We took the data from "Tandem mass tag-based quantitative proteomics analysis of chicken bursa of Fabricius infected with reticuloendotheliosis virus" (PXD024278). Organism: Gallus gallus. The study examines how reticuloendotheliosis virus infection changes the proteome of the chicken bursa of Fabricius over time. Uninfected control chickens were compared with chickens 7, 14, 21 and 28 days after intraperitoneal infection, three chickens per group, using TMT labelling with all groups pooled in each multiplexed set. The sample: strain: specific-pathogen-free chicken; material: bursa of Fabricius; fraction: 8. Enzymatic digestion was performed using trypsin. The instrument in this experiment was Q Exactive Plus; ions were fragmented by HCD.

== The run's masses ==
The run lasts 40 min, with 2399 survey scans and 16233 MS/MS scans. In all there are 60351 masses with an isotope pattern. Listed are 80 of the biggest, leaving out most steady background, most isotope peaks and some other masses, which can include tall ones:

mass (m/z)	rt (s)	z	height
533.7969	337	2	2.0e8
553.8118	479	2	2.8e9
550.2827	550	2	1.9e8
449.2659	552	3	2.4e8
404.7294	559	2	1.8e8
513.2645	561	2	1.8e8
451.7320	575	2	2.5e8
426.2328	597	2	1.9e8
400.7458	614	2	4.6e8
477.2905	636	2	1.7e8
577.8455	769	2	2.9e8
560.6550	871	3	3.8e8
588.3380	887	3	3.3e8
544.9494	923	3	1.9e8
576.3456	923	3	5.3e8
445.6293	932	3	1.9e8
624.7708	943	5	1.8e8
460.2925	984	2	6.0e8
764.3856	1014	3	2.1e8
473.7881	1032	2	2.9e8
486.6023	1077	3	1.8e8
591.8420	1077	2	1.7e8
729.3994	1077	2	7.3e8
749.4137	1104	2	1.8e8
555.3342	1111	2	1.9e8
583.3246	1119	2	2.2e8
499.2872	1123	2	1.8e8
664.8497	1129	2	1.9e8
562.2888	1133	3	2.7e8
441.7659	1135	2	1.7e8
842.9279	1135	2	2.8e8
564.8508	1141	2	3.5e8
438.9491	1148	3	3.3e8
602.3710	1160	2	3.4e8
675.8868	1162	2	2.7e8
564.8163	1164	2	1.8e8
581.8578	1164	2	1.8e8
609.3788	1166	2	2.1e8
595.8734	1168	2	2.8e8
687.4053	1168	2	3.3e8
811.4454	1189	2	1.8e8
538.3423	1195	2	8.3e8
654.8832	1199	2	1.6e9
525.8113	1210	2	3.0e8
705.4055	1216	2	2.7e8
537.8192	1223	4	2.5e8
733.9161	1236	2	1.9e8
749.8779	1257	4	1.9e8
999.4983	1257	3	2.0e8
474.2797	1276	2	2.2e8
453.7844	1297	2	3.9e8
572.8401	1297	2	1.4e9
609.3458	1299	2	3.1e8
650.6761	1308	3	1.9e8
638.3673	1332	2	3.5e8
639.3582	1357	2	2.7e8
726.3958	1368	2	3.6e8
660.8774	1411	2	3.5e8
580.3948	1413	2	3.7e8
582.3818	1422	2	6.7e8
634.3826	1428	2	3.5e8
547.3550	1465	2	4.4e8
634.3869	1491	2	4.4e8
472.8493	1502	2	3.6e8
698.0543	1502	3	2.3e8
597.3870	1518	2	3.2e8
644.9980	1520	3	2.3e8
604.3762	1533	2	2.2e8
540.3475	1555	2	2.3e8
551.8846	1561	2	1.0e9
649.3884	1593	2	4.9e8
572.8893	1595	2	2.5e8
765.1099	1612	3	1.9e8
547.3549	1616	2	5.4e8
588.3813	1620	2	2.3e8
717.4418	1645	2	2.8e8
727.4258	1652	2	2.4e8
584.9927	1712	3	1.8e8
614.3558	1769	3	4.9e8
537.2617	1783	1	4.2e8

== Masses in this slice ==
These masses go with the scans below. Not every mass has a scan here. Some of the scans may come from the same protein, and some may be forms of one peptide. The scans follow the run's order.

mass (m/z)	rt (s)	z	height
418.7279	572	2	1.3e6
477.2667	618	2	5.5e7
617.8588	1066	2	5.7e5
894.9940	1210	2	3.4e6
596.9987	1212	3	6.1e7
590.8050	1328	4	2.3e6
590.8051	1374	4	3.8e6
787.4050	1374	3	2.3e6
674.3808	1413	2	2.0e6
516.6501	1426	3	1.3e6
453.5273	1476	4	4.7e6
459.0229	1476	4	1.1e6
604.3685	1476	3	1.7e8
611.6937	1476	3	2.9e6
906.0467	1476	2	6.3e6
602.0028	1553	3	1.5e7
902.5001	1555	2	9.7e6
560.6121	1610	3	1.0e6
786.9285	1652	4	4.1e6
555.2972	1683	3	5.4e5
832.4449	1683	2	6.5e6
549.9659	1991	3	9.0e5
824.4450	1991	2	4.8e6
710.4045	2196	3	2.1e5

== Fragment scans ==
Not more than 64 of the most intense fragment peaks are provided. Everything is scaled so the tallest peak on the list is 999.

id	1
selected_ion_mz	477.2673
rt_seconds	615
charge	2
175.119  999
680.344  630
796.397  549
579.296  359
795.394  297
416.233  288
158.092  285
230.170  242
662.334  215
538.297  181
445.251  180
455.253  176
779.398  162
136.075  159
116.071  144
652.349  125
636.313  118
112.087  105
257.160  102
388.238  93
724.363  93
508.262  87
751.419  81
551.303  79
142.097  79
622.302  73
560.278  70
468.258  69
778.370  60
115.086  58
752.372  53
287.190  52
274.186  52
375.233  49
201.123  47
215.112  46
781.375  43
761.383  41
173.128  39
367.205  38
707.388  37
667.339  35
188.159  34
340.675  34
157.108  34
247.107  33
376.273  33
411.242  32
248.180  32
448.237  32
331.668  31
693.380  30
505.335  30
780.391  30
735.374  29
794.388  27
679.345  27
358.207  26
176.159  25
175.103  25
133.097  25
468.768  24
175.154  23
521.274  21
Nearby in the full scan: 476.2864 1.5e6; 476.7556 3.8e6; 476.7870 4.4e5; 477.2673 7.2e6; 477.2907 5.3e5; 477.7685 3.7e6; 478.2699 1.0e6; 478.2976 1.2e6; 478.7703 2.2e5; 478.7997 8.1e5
Interpretation: unassigned

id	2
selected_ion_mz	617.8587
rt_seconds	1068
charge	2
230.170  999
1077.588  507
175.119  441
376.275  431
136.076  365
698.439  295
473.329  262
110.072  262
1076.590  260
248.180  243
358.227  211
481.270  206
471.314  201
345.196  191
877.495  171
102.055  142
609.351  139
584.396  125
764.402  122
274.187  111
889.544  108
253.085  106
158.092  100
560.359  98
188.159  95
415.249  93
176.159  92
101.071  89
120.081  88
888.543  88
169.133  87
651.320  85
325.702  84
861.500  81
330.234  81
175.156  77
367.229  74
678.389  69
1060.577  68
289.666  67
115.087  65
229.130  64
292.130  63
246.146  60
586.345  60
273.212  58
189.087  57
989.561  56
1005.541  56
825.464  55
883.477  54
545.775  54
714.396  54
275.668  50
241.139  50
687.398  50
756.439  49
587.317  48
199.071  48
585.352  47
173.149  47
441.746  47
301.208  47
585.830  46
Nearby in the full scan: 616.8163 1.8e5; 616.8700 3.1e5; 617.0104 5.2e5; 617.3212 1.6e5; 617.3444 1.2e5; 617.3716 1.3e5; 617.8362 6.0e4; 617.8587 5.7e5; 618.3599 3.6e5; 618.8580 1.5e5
Interpretation: [TMT6plex]-QLLNYQAR
P(correct): 0.99
Lower-ranked matches: -
Source protein: GRIP and coiled-coil domain-containing protein 1 (GCC1, A0A8V0XS87)
Assignments: 101.071 = immonium Q; 136.076 = immonium Y; 158.092 = y1-NH3; 175.119 = y1; 229.130 = y2-NH3; 230.170 = intact tag; 330.234 = a1; 358.227 = b1; 471.314 = b2; 584.396 = b3; 609.351 = p-NH3^2+; 651.320 = y5; 698.439 = b4; 764.402 = y6; 861.500 = b5; 877.495 = y7; 989.561 = b6

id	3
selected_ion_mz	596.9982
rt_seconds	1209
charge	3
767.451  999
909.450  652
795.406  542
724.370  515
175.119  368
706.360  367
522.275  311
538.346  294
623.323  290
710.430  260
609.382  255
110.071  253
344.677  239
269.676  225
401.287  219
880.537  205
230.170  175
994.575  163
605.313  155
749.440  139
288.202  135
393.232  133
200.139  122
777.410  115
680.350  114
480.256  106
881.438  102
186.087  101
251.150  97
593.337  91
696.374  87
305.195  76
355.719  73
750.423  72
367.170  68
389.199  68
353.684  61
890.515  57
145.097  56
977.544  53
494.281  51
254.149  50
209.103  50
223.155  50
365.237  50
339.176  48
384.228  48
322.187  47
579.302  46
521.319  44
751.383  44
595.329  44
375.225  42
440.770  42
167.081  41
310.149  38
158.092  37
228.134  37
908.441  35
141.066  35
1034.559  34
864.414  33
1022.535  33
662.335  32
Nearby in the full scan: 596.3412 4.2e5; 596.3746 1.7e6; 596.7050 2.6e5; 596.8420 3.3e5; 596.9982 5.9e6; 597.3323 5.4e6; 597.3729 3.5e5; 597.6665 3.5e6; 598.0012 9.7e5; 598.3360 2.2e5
Interpretation: [TMT6plex]-YETTANLGTAHLLR
P(correct): 0.99
Lower-ranked matches: -
Source protein: Cytochrome b-c1 complex subunit 2, mitochondrial (UQCRC2, A0A8V0YZL1)
Assignments: 110.071 = immonium H; 158.092 = y1-NH3; 175.119 = y1; 186.087 = internal AN; 200.139 = internal NL-CO; 209.103 = internal AH; 223.155 = internal HL-CO; 228.134 = internal NL; 230.170 = intact tag; 251.150 = internal HL; 269.676 = y4^2+; 288.202 = y2; 305.195 = y5^2+; 310.149 = internal TAH; 322.187 = internal AHL; 355.719 = y6^2+; 365.237 = a1; 367.170 = internal GTAH; 375.225 = y7-H2O^2+; 384.228 = y7^2+; 393.232 = b1; 401.287 = y3; 440.770 = y8^2+; 494.281 = a2; 521.319 = y4-NH3; 522.275 = b2; 538.346 = y4; 595.329 = a3; 605.313 = b3-H2O; 609.382 = y5; 623.323 = b3; 696.374 = a4; 706.360 = b4-H2O; 710.430 = y6; 724.370 = b4; 749.440 = y7-H2O; 750.423 = y7-NH3; 767.451 = y7; 795.406 = b5; 880.537 = y8; 909.450 = b6; 977.544 = y9-NH3; 994.575 = y9; 1022.535 = b7

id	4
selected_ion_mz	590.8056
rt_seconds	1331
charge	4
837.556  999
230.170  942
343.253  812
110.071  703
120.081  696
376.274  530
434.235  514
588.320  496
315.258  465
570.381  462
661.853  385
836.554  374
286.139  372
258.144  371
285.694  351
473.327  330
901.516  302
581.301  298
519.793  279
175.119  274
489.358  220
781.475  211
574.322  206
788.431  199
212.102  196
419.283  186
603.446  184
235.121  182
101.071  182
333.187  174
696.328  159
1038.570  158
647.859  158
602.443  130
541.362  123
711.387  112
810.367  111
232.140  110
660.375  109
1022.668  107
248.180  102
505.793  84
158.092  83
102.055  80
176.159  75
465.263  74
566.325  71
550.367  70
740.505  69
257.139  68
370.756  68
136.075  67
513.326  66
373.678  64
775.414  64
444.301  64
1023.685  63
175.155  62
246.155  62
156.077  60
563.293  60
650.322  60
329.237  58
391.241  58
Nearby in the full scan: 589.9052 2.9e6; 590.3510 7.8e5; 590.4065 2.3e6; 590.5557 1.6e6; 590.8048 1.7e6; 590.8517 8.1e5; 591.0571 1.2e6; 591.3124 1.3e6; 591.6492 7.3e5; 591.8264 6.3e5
Interpretation: [TMT6plex]-ITSEQLHHFVQNN[Deamidated]FTSAR as its M+1 isotope
P(correct): 0.90
Lower-ranked matches: -
Source protein: Cytochrome b-c1 complex subunit 2, mitochondrial (UQCRC2, A0A8V0YZL1)
Assignments: 101.071 = immonium Q; 102.055 = immonium E; 110.071 = immonium H; 120.081 = immonium F; 158.092 = y1-NH3; 175.119 = y1; 230.170 = intact tag; 246.155 = y2; 315.258 = a1; 333.187 = y3; 343.253 = b1; 434.235 = y4; 444.301 = b2; 513.326 = b3-H2O; 519.793 = b7^2+; 563.293 = y5-H2O; 581.301 = y5; 588.320 = b8^2+; 660.375 = b4; 661.853 = b9^2+; 696.328 = y6; 711.387 = b10^2+; 775.414 = b11^2+; 788.431 = b5; 810.367 = y7; 901.516 = b6; 1038.570 = b7

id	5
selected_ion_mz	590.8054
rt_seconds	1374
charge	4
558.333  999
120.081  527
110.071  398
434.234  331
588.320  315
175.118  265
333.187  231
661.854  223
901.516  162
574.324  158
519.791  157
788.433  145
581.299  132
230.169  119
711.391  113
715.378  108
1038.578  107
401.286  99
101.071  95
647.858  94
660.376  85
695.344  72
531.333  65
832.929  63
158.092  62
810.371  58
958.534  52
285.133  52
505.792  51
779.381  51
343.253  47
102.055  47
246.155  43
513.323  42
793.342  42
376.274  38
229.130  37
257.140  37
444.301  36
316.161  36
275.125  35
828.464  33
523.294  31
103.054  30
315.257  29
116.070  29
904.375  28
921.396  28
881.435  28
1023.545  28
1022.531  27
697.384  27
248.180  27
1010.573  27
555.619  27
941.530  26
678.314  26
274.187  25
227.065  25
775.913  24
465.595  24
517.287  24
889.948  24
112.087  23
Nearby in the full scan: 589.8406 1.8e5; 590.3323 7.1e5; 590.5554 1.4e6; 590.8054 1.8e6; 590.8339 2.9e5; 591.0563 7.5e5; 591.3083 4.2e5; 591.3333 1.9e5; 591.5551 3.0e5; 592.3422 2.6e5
Interpretation: [TMT6plex]-ITSEQLHHFVQN[Deamidated]NFTSAR as its M+1 isotope
P(correct): 0.90
Lower-ranked matches: -
Source protein: Cytochrome b-c1 complex subunit 2, mitochondrial (UQCRC2, A0A8V0YZL1)
Assignments: 101.071 = immonium Q; 102.055 = immonium E; 110.071 = immonium H; 112.087 = immonium R-NH3; 120.081 = immonium F; 158.092 = y1-NH3; 175.118 = y1; 229.130 = y2-NH3; 230.169 = intact tag; 246.155 = y2; 257.140 = internal HF-CO; 275.125 = internal HH; 285.133 = internal HF; 315.257 = a1; 316.161 = y3-NH3; 333.187 = y3; 343.253 = b1; 434.234 = y4; 444.301 = b2; 513.323 = b3-H2O; 519.791 = b7^2+; 531.333 = b3; 555.619 = b12^3+; 581.299 = y5; 588.320 = b8^2+; 660.376 = b4; 661.854 = b9^2+; 678.314 = y6-NH3; 695.344 = y6; 711.391 = b10^2+; 788.433 = b5; 793.342 = y7-NH3; 810.371 = y7; 832.929 = b12^2+; 881.435 = b13-NH3^2+; 889.948 = b13^2+; 901.516 = b6; 921.396 = y8-NH3; 1010.573 = a7; 1038.578 = b7

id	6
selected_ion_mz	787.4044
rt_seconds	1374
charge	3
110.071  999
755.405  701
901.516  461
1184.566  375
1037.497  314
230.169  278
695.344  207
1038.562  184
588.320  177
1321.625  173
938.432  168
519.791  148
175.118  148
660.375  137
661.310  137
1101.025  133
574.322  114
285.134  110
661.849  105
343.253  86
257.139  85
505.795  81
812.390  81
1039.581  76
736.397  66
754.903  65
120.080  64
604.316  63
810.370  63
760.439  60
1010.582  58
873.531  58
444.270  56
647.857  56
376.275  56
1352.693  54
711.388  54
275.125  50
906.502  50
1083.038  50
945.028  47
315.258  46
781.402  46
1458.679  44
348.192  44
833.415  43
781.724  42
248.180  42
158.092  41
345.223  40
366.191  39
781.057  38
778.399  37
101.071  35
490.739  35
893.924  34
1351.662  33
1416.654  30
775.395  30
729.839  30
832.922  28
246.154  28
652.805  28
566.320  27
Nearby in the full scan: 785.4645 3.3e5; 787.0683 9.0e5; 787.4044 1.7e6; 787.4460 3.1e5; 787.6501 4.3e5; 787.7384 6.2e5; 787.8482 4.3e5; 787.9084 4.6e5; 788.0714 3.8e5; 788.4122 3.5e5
Interpretation: [TMT6plex]-ITSEQLHHFVQN[Deamidated]NFTSAR as its M+1 isotope
P(correct): 0.90
Lower-ranked matches: -
Source protein: Cytochrome b-c1 complex subunit 2, mitochondrial (UQCRC2, A0A8V0YZL1)
Assignments: 101.071 = immonium Q; 110.071 = immonium H; 120.080 = immonium F; 158.092 = y1-NH3; 175.118 = y1; 230.169 = intact tag; 246.154 = y2; 257.139 = internal HF-CO; 275.125 = internal HH; 285.134 = internal HF; 315.258 = a1; 343.253 = b1; 519.791 = b7^2+; 588.320 = b8^2+; 652.805 = y11-NH3^2+; 660.375 = b4; 661.310 = y11^2+; 661.849 = b9^2+; 695.344 = y6; 711.388 = b10^2+; 729.839 = y12^2+; 781.057 = p-H2O^3+; 810.370 = y7; 832.922 = b12^2+; 901.516 = b6; 938.432 = y8; 1037.497 = y9; 1184.566 = y10; 1321.625 = y11; 1458.679 = y12

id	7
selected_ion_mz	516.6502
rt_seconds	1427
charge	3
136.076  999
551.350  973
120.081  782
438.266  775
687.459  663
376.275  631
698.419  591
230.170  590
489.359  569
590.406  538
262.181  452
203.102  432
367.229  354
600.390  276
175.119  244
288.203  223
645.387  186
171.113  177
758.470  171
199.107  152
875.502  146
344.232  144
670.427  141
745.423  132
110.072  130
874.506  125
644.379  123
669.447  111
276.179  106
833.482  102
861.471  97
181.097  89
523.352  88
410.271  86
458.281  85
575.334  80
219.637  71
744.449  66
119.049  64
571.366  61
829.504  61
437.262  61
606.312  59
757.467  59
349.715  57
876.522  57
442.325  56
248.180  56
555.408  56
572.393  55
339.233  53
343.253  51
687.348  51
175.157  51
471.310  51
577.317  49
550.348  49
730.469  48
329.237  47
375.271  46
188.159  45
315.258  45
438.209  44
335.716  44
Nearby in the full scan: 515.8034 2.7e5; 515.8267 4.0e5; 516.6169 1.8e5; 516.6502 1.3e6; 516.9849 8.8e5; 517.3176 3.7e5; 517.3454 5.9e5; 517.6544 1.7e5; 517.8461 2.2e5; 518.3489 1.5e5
Interpretation: [TMT6plex]-HAIFYPTLK[TMT6plex]
P(correct): 0.99
Lower-ranked matches: -
Source protein: Chitinase domain-containing protein 1 (CHID1, A0A8V0ZRT1)
Assignments: 110.072 = immonium H; 120.081 = immonium F; 136.076 = immonium Y; 171.113 = internal PT-CO; 181.097 = internal PT-H2O; 199.107 = internal PT; 219.637 = b2^2+; 230.170 = intact tag; 276.179 = b3^2+; 335.716 = y4-NH3^2+; 339.233 = a1; 344.232 = y4^2+; 349.715 = b4^2+; 367.229 = b1; 376.275 = y1; 410.271 = a2; 438.266 = b2; 489.359 = y2; 523.352 = a3; 551.350 = b3; 572.393 = y3-H2O; 590.406 = y3; 669.447 = y4-H2O; 670.427 = y4-NH3; 687.459 = y4; 698.419 = b4

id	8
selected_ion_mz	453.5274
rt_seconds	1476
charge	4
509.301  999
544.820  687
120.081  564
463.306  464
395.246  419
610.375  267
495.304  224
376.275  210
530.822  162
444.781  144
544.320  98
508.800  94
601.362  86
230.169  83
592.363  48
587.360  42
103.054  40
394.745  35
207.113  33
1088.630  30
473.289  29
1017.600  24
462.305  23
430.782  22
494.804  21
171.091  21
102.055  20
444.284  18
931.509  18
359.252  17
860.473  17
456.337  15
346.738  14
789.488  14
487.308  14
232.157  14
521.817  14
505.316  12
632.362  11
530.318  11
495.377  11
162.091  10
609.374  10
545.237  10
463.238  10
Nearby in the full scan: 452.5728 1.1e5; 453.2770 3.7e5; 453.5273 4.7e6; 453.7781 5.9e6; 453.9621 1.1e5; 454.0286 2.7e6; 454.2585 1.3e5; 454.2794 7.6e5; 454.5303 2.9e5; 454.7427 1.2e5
Interpretation: [TMT6plex]-K[TMT6plex]SDVEAIFSK[TMT6plex]
P(correct): 0.99
Lower-ranked matches: -
Source protein: Heterogeneous nuclear ribonucleoprotein C (HNRNPC, A0A8V0X7I3)
Assignments: 102.055 = immonium E; 120.081 = immonium F; 230.169 = intact tag; 232.157 = y2^2+; 359.252 = y1-NH3; 376.275 = y1; 395.246 = b3^2+; 444.781 = b4^2+; 463.306 = y2; 509.301 = b5^2+; 544.820 = b6^2+; 592.363 = y3-H2O; 601.362 = b7^2+; 610.375 = y3; 789.488 = b3; 1017.600 = b5; 1088.630 = b6

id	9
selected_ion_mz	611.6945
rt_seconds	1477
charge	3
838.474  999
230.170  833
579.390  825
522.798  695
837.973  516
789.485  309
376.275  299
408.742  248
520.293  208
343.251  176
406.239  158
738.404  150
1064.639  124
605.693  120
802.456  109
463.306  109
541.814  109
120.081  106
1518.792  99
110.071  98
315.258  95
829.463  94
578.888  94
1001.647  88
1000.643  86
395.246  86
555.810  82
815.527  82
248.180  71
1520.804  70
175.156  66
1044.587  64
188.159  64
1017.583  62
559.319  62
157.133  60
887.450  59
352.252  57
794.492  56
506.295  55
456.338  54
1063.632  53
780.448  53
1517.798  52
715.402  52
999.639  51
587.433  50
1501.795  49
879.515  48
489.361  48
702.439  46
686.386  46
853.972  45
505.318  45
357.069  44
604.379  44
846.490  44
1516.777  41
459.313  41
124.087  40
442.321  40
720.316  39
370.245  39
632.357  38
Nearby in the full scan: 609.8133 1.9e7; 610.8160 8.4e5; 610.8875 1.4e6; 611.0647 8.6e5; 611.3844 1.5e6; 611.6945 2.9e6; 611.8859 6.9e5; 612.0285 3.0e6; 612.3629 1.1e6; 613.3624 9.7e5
Relative to scan 8, the neutral mass is about 21.98 Da heavier. Recurring here: that scan's b3, b3^2+, y1 and y2. Moved by the same mass, divided by the ion's charge: that scan's b5^2+ to 520.293, b6^2+ to 555.810.
Interpretation: [TMT6plex]-K[TMT6plex]SDVEAIFSK[TMT6plex] and a sodium ion in place of a proton (+21.982 Da), position not fixed by the fragments
P(correct): 0.90
Lower-ranked matches: -
Source protein: Heterogeneous nuclear ribonucleoprotein C (HNRNPC, A0A8V0X7I3)
Assignments: 120.081 = immonium F; 230.170 = intact tag; 376.275 = y1; 395.246 = b3^2+; 463.306 = y2; 520.293 = b5^2+; 522.798 = y7^2+; 555.810 = b6^2+; 605.693 = p-H2O^3+; 789.485 = b3; 794.492 = y5; 1044.587 = y7

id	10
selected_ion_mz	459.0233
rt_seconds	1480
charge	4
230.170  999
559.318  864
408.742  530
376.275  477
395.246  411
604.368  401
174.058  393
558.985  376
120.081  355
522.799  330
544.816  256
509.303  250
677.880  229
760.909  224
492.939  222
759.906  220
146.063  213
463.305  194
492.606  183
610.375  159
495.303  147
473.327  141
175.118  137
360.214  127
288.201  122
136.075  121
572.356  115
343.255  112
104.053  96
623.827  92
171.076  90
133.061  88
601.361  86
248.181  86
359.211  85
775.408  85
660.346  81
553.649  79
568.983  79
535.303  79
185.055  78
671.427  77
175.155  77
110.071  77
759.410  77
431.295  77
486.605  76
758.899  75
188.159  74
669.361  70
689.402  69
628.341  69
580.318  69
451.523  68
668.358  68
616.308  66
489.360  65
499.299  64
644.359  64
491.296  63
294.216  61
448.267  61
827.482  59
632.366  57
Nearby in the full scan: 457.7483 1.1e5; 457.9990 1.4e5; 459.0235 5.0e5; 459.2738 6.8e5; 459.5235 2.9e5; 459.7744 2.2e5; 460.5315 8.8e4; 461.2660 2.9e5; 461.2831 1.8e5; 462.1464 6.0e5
Interpretation: no peptide assigned

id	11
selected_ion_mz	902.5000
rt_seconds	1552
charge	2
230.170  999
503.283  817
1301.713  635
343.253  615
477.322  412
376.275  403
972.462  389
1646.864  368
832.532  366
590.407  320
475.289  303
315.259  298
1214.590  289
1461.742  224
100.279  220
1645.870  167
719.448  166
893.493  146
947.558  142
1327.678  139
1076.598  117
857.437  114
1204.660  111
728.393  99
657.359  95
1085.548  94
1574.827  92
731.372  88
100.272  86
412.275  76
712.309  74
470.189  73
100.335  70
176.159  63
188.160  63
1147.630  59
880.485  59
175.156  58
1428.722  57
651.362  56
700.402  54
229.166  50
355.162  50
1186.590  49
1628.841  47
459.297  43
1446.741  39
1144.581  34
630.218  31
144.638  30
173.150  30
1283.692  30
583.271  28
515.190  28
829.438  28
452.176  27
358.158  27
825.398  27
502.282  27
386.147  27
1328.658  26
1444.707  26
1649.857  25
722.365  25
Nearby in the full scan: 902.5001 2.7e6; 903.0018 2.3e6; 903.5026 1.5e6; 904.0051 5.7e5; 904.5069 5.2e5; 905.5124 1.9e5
Interpretation: [TMT6plex]-LC[Carbamidomethyl]PGAEDLEITK[TMT6plex]
P(correct): 0.99
Lower-ranked matches: -
Source protein: Cytochrome b-c1 complex subunit 2, mitochondrial (UQCRC2, A0A8V0YZL1)
Assignments: 230.170 = intact tag; 315.259 = a1; 343.253 = b1; 355.162 = internal PGAE; 358.158 = internal EDL; 376.275 = y1; 386.147 = internal C[Carbamidomethyl]PGA; 470.189 = internal PGAED; 475.289 = a2; 477.322 = y2; 503.283 = b2; 583.271 = internal PGAEDL; 590.407 = y3; 651.362 = y10^2+; 657.359 = b4; 700.402 = a5; 719.448 = y4; 722.365 = y11-H2O^2+; 728.393 = b5; 731.372 = y11^2+; 829.438 = a6; 832.532 = y5; 857.437 = b6; 893.493 = p-H2O^2+; 947.558 = y6; 972.462 = b7; 1076.598 = y7; 1085.548 = b8; 1147.630 = y8; 1186.590 = a9; 1204.660 = y9; 1214.590 = b9; 1283.692 = y10-H2O; 1301.713 = y10; 1327.678 = b10; 1428.722 = b11; 1444.707 = y11-NH3; 1461.742 = y11

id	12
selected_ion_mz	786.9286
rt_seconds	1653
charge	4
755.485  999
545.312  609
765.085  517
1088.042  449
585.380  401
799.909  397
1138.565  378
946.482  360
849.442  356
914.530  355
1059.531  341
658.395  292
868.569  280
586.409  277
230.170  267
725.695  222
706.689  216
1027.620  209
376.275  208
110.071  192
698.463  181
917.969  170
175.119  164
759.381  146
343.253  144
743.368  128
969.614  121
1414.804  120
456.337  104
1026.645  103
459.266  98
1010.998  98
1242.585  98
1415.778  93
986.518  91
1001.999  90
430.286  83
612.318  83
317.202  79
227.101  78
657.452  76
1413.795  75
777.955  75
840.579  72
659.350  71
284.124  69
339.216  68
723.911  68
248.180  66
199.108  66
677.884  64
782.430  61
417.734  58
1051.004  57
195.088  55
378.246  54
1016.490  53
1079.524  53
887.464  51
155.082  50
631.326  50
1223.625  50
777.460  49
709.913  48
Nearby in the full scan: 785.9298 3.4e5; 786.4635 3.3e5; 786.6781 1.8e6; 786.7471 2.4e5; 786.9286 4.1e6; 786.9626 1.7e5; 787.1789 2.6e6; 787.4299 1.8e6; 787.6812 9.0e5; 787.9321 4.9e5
Interpretation: [TMT6plex]-ILELGITGPEGHVLSRPEEVEAEAVNR as its M+1 isotope
P(correct): 0.99
Lower-ranked matches: -
Source protein: Dihydropyrimidinase-related protein 2 (DPYSL2, Q90635)
Assignments: 110.071 = immonium H; 155.082 = internal GP; 175.119 = y1; 195.088 = internal GH; 199.108 = internal PE-CO; 227.101 = internal PE; 230.170 = intact tag; 284.124 = internal GPE; 343.253 = b1; 456.337 = b2; 459.266 = y4; 585.380 = b3; 612.318 = y16^3+; 631.326 = y17^3+; 659.350 = y6; 698.463 = b4; 706.689 = y19^3+; 723.911 = b12^2+; 725.695 = y20^3+; 743.368 = y13^2+; 755.485 = b5; 759.381 = y21^3+; 799.909 = y14^2+; 840.579 = a6; 849.442 = y15^2+; 868.569 = b6; 887.464 = y8; 917.969 = y16^2+; 946.482 = y17^2+; 969.614 = b7; 1001.999 = y18-H2O^2+; 1010.998 = y18^2+; 1016.490 = y9; 1026.645 = b8; 1059.531 = y19^2+; 1079.524 = y20-NH3^2+; 1088.042 = y20^2+; 1138.565 = y21^2+; 1223.625 = y23^2+; 1242.585 = y11

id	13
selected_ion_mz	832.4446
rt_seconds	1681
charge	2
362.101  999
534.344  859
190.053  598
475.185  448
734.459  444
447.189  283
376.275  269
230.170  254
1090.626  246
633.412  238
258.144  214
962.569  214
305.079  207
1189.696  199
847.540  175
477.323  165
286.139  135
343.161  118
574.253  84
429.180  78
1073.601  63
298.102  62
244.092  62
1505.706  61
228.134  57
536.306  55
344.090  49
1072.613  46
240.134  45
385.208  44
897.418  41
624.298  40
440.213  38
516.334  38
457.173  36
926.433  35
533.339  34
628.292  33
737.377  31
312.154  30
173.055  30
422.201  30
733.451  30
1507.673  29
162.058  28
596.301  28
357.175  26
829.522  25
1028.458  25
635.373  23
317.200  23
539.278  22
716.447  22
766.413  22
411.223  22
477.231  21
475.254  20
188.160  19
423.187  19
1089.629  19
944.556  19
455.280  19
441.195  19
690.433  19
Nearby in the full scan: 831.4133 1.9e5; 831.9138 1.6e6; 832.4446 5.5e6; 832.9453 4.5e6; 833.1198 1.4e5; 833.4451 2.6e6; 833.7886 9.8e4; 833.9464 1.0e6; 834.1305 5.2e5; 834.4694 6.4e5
Interpretation: [Acetyl]-M[Oxidation]DGIVQDITVGTK[TMT6plex]
P(correct): 0.99
Lower-ranked matches: -
Source protein: Polypyrimidine tract-binding protein 1 (PTBP1, A0A8V1ABY0)
Assignments: 162.058 = a1; 173.055 = internal DG; 190.053 = b1; 228.134 = internal VQ; 230.170 = intact tag; 240.134 = internal TVG-H2O; 244.092 = internal QD; 258.144 = internal TVG; 286.139 = internal DGI; 298.102 = b3-CH4SO; 305.079 = b2; 343.161 = internal VQD; 344.090 = b3-H2O; 357.175 = internal QDI; 362.101 = b3; 376.275 = y1; 385.208 = internal DGIV; 447.189 = a4; 457.173 = b4-H2O; 475.185 = b4; 477.323 = y2; 516.334 = y3-H2O; 534.344 = y3; 574.253 = b5; 633.412 = y4; 716.447 = y5-H2O; 734.459 = y5; 847.540 = y6; 944.556 = y7-H2O; 962.569 = y7; 1072.613 = y8-H2O; 1073.601 = y8-NH3; 1090.626 = y8; 1189.696 = y9

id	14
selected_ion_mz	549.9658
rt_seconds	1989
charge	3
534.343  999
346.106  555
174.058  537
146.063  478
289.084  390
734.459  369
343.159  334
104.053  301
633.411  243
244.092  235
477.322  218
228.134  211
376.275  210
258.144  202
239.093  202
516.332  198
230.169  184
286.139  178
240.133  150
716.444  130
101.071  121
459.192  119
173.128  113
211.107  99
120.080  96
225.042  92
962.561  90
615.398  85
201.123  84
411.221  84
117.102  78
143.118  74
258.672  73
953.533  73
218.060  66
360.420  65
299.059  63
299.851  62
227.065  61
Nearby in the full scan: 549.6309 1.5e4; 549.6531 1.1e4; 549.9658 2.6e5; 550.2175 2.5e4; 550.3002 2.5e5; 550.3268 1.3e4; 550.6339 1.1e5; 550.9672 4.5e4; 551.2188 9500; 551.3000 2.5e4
Against scan 13, the neutral mass is about 16.00 Da lighter. The peaks in common include scan 13's y1, y2, y3, y4, y5 and y7. Moved by the same mass: scan 13's b1 to 174.058, b2 to 289.084, b3 to 346.106, b4 to 459.192.
Interpretation: [Acetyl]-MDGIVQDITVGTK[TMT6plex]
P(correct): 0.99
Lower-ranked matches: -
Source protein: Polypyrimidine tract-binding protein 1 (PTBP1, A0A8V1ABY0)
Assignments: 101.071 = immonium Q; 104.053 = immonium M; 146.063 = a1; 173.128 = internal TV-CO; 174.058 = b1; 201.123 = internal TV; 228.134 = internal VQ; 230.169 = intact tag; 240.133 = internal TVG-H2O; 244.092 = internal QD; 258.144 = internal TVG; 258.672 = y3-H2O^2+; 286.139 = internal DGI; 289.084 = b2; 343.159 = internal VQD; 346.106 = b3; 376.275 = y1; 459.192 = b4; 477.322 = y2; 516.332 = y3-H2O; 534.343 = y3; 615.398 = y4-H2O; 633.411 = y4; 716.444 = y5-H2O; 734.459 = y5; 962.561 = y7

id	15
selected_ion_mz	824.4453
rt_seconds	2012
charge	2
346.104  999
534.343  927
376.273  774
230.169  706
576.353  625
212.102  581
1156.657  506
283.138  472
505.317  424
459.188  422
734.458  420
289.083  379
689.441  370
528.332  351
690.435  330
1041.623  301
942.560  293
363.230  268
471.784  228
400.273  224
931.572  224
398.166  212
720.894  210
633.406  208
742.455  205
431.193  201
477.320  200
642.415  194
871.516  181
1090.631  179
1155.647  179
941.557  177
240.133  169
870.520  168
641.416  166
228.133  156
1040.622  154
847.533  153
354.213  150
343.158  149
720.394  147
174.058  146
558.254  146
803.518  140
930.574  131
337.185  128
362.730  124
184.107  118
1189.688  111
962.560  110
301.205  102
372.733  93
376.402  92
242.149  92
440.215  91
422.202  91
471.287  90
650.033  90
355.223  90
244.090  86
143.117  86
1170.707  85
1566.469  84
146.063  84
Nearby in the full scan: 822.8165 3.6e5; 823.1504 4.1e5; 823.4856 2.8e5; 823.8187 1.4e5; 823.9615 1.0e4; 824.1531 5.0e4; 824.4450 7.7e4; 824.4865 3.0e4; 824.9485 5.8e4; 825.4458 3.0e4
The same neutral mass as scan 14, at another charge and at about the same time. Recurring here: scan 14's b3, b4, y1, y2, y3, y4, y5 and y7.
Interpretation: [Acetyl]-MDGIVQDITVGTK[TMT6plex]
P(correct): 0.99
Lower-ranked matches: -
Source protein: Polypyrimidine tract-binding protein 1 (PTBP1, A0A8V1ABY0)
Assignments: 146.063 = a1; 174.058 = b1; 230.169 = intact tag; 289.083 = b2; 343.158 = internal VQD; 346.104 = b3; 376.273 = y1; 431.193 = a4; 459.188 = b4; 477.320 = y2; 534.343 = y3; 558.254 = b5; 633.406 = y4; 734.458 = y5; 847.533 = y6; 962.560 = y7; 1090.631 = y8; 1189.688 = y9

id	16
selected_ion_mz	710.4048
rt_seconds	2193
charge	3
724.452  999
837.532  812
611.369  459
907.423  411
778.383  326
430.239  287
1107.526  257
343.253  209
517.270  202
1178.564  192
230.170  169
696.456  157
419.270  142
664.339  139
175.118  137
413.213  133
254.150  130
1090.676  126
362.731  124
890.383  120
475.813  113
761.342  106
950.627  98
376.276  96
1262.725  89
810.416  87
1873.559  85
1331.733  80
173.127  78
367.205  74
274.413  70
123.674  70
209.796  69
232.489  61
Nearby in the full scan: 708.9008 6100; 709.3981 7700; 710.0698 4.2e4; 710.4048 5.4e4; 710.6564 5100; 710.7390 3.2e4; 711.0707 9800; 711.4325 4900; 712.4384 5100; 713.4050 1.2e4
Interpretation: [TMT6plex]-LPNGLIIASLENFSPASR as its M+1 isotope
P(correct): 0.99
Lower-ranked matches: -
Source protein: Cytochrome b-c1 complex subunit 2, mitochondrial (UQCRC2, A0A8V0YZL1)
Assignments: 175.118 = y1; 230.170 = intact tag; 343.253 = b1; 413.213 = y4-NH3; 430.239 = y4; 517.270 = y5; 611.369 = b4; 664.339 = y6; 696.456 = a5; 724.452 = b5; 778.383 = y7; 837.532 = b6; 907.423 = y8; 950.627 = b7; 1090.676 = b9-H2O

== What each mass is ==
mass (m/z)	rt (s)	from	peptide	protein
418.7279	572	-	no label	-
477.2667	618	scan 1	no label	-
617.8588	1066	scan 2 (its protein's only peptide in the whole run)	[TMT6plex]-QLLNYQAR	GCC1 (rests on one peptide)
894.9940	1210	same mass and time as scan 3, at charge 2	[TMT6plex]-YETTANLGTAHLLR	UQCRC2
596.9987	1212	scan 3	[TMT6plex]-YETTANLGTAHLLR	UQCRC2
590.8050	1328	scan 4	[TMT6plex]-ITSEQLHHFVQNN[Deamidated]FTSAR as its M+1 isotope	UQCRC2
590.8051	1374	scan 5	[TMT6plex]-ITSEQLHHFVQN[Deamidated]NFTSAR as its M+1 isotope	UQCRC2
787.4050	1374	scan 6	[TMT6plex]-ITSEQLHHFVQN[Deamidated]NFTSAR as its M+1 isotope	UQCRC2
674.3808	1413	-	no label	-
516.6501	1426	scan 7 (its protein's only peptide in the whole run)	[TMT6plex]-HAIFYPTLK[TMT6plex]	CHID1 (rests on one peptide)
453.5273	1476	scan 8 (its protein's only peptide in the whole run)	[TMT6plex]-K[TMT6plex]SDVEAIFSK[TMT6plex]	HNRNPC (rests on one peptide)
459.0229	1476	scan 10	no label	-
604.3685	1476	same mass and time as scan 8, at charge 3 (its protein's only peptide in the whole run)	[TMT6plex]-K[TMT6plex]SDVEAIFSK[TMT6plex]	HNRNPC (rests on one peptide)
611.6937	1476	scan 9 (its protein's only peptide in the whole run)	[TMT6plex]-K[TMT6plex]SDVEAIFSK[TMT6plex] plus a sodium ion in place of a proton (+21.982 Da), site not determined	HNRNPC (rests on one peptide)
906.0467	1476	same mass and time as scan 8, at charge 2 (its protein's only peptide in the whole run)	[TMT6plex]-K[TMT6plex]SDVEAIFSK[TMT6plex]	HNRNPC (rests on one peptide)
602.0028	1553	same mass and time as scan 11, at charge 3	[TMT6plex]-LC[Carbamidomethyl]PGAEDLEITK[TMT6plex]	UQCRC2
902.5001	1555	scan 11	[TMT6plex]-LC[Carbamidomethyl]PGAEDLEITK[TMT6plex]	UQCRC2
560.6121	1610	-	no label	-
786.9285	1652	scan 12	[TMT6plex]-ILELGITGPEGHVLSRPEEVEAEAVNR as its M+1 isotope	DPYSL2
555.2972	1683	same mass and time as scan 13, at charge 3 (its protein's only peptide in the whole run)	[Acetyl]-M[Oxidation]DGIVQDITVGTK[TMT6plex]	PTBP1 (rests on one peptide)
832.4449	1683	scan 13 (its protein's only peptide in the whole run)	[Acetyl]-M[Oxidation]DGIVQDITVGTK[TMT6plex]	PTBP1 (rests on one peptide)
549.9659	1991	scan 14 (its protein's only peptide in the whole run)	[Acetyl]-MDGIVQDITVGTK[TMT6plex]	PTBP1 (rests on one peptide)
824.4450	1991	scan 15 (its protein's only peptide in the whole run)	[Acetyl]-MDGIVQDITVGTK[TMT6plex]	PTBP1 (rests on one peptide)
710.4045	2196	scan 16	[TMT6plex]-LPNGLIIASLENFSPASR as its M+1 isotope	UQCRC2

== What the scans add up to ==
- Scans 3, 4, 5, 6, 11 and 16: 4 peptides of Cytochrome b-c1 complex subunit 2, mitochondrial (UQCRC2, A0A8V0YZL1). These scans cover residues 68-97, 108-121 and 237-254 of its 490 residues.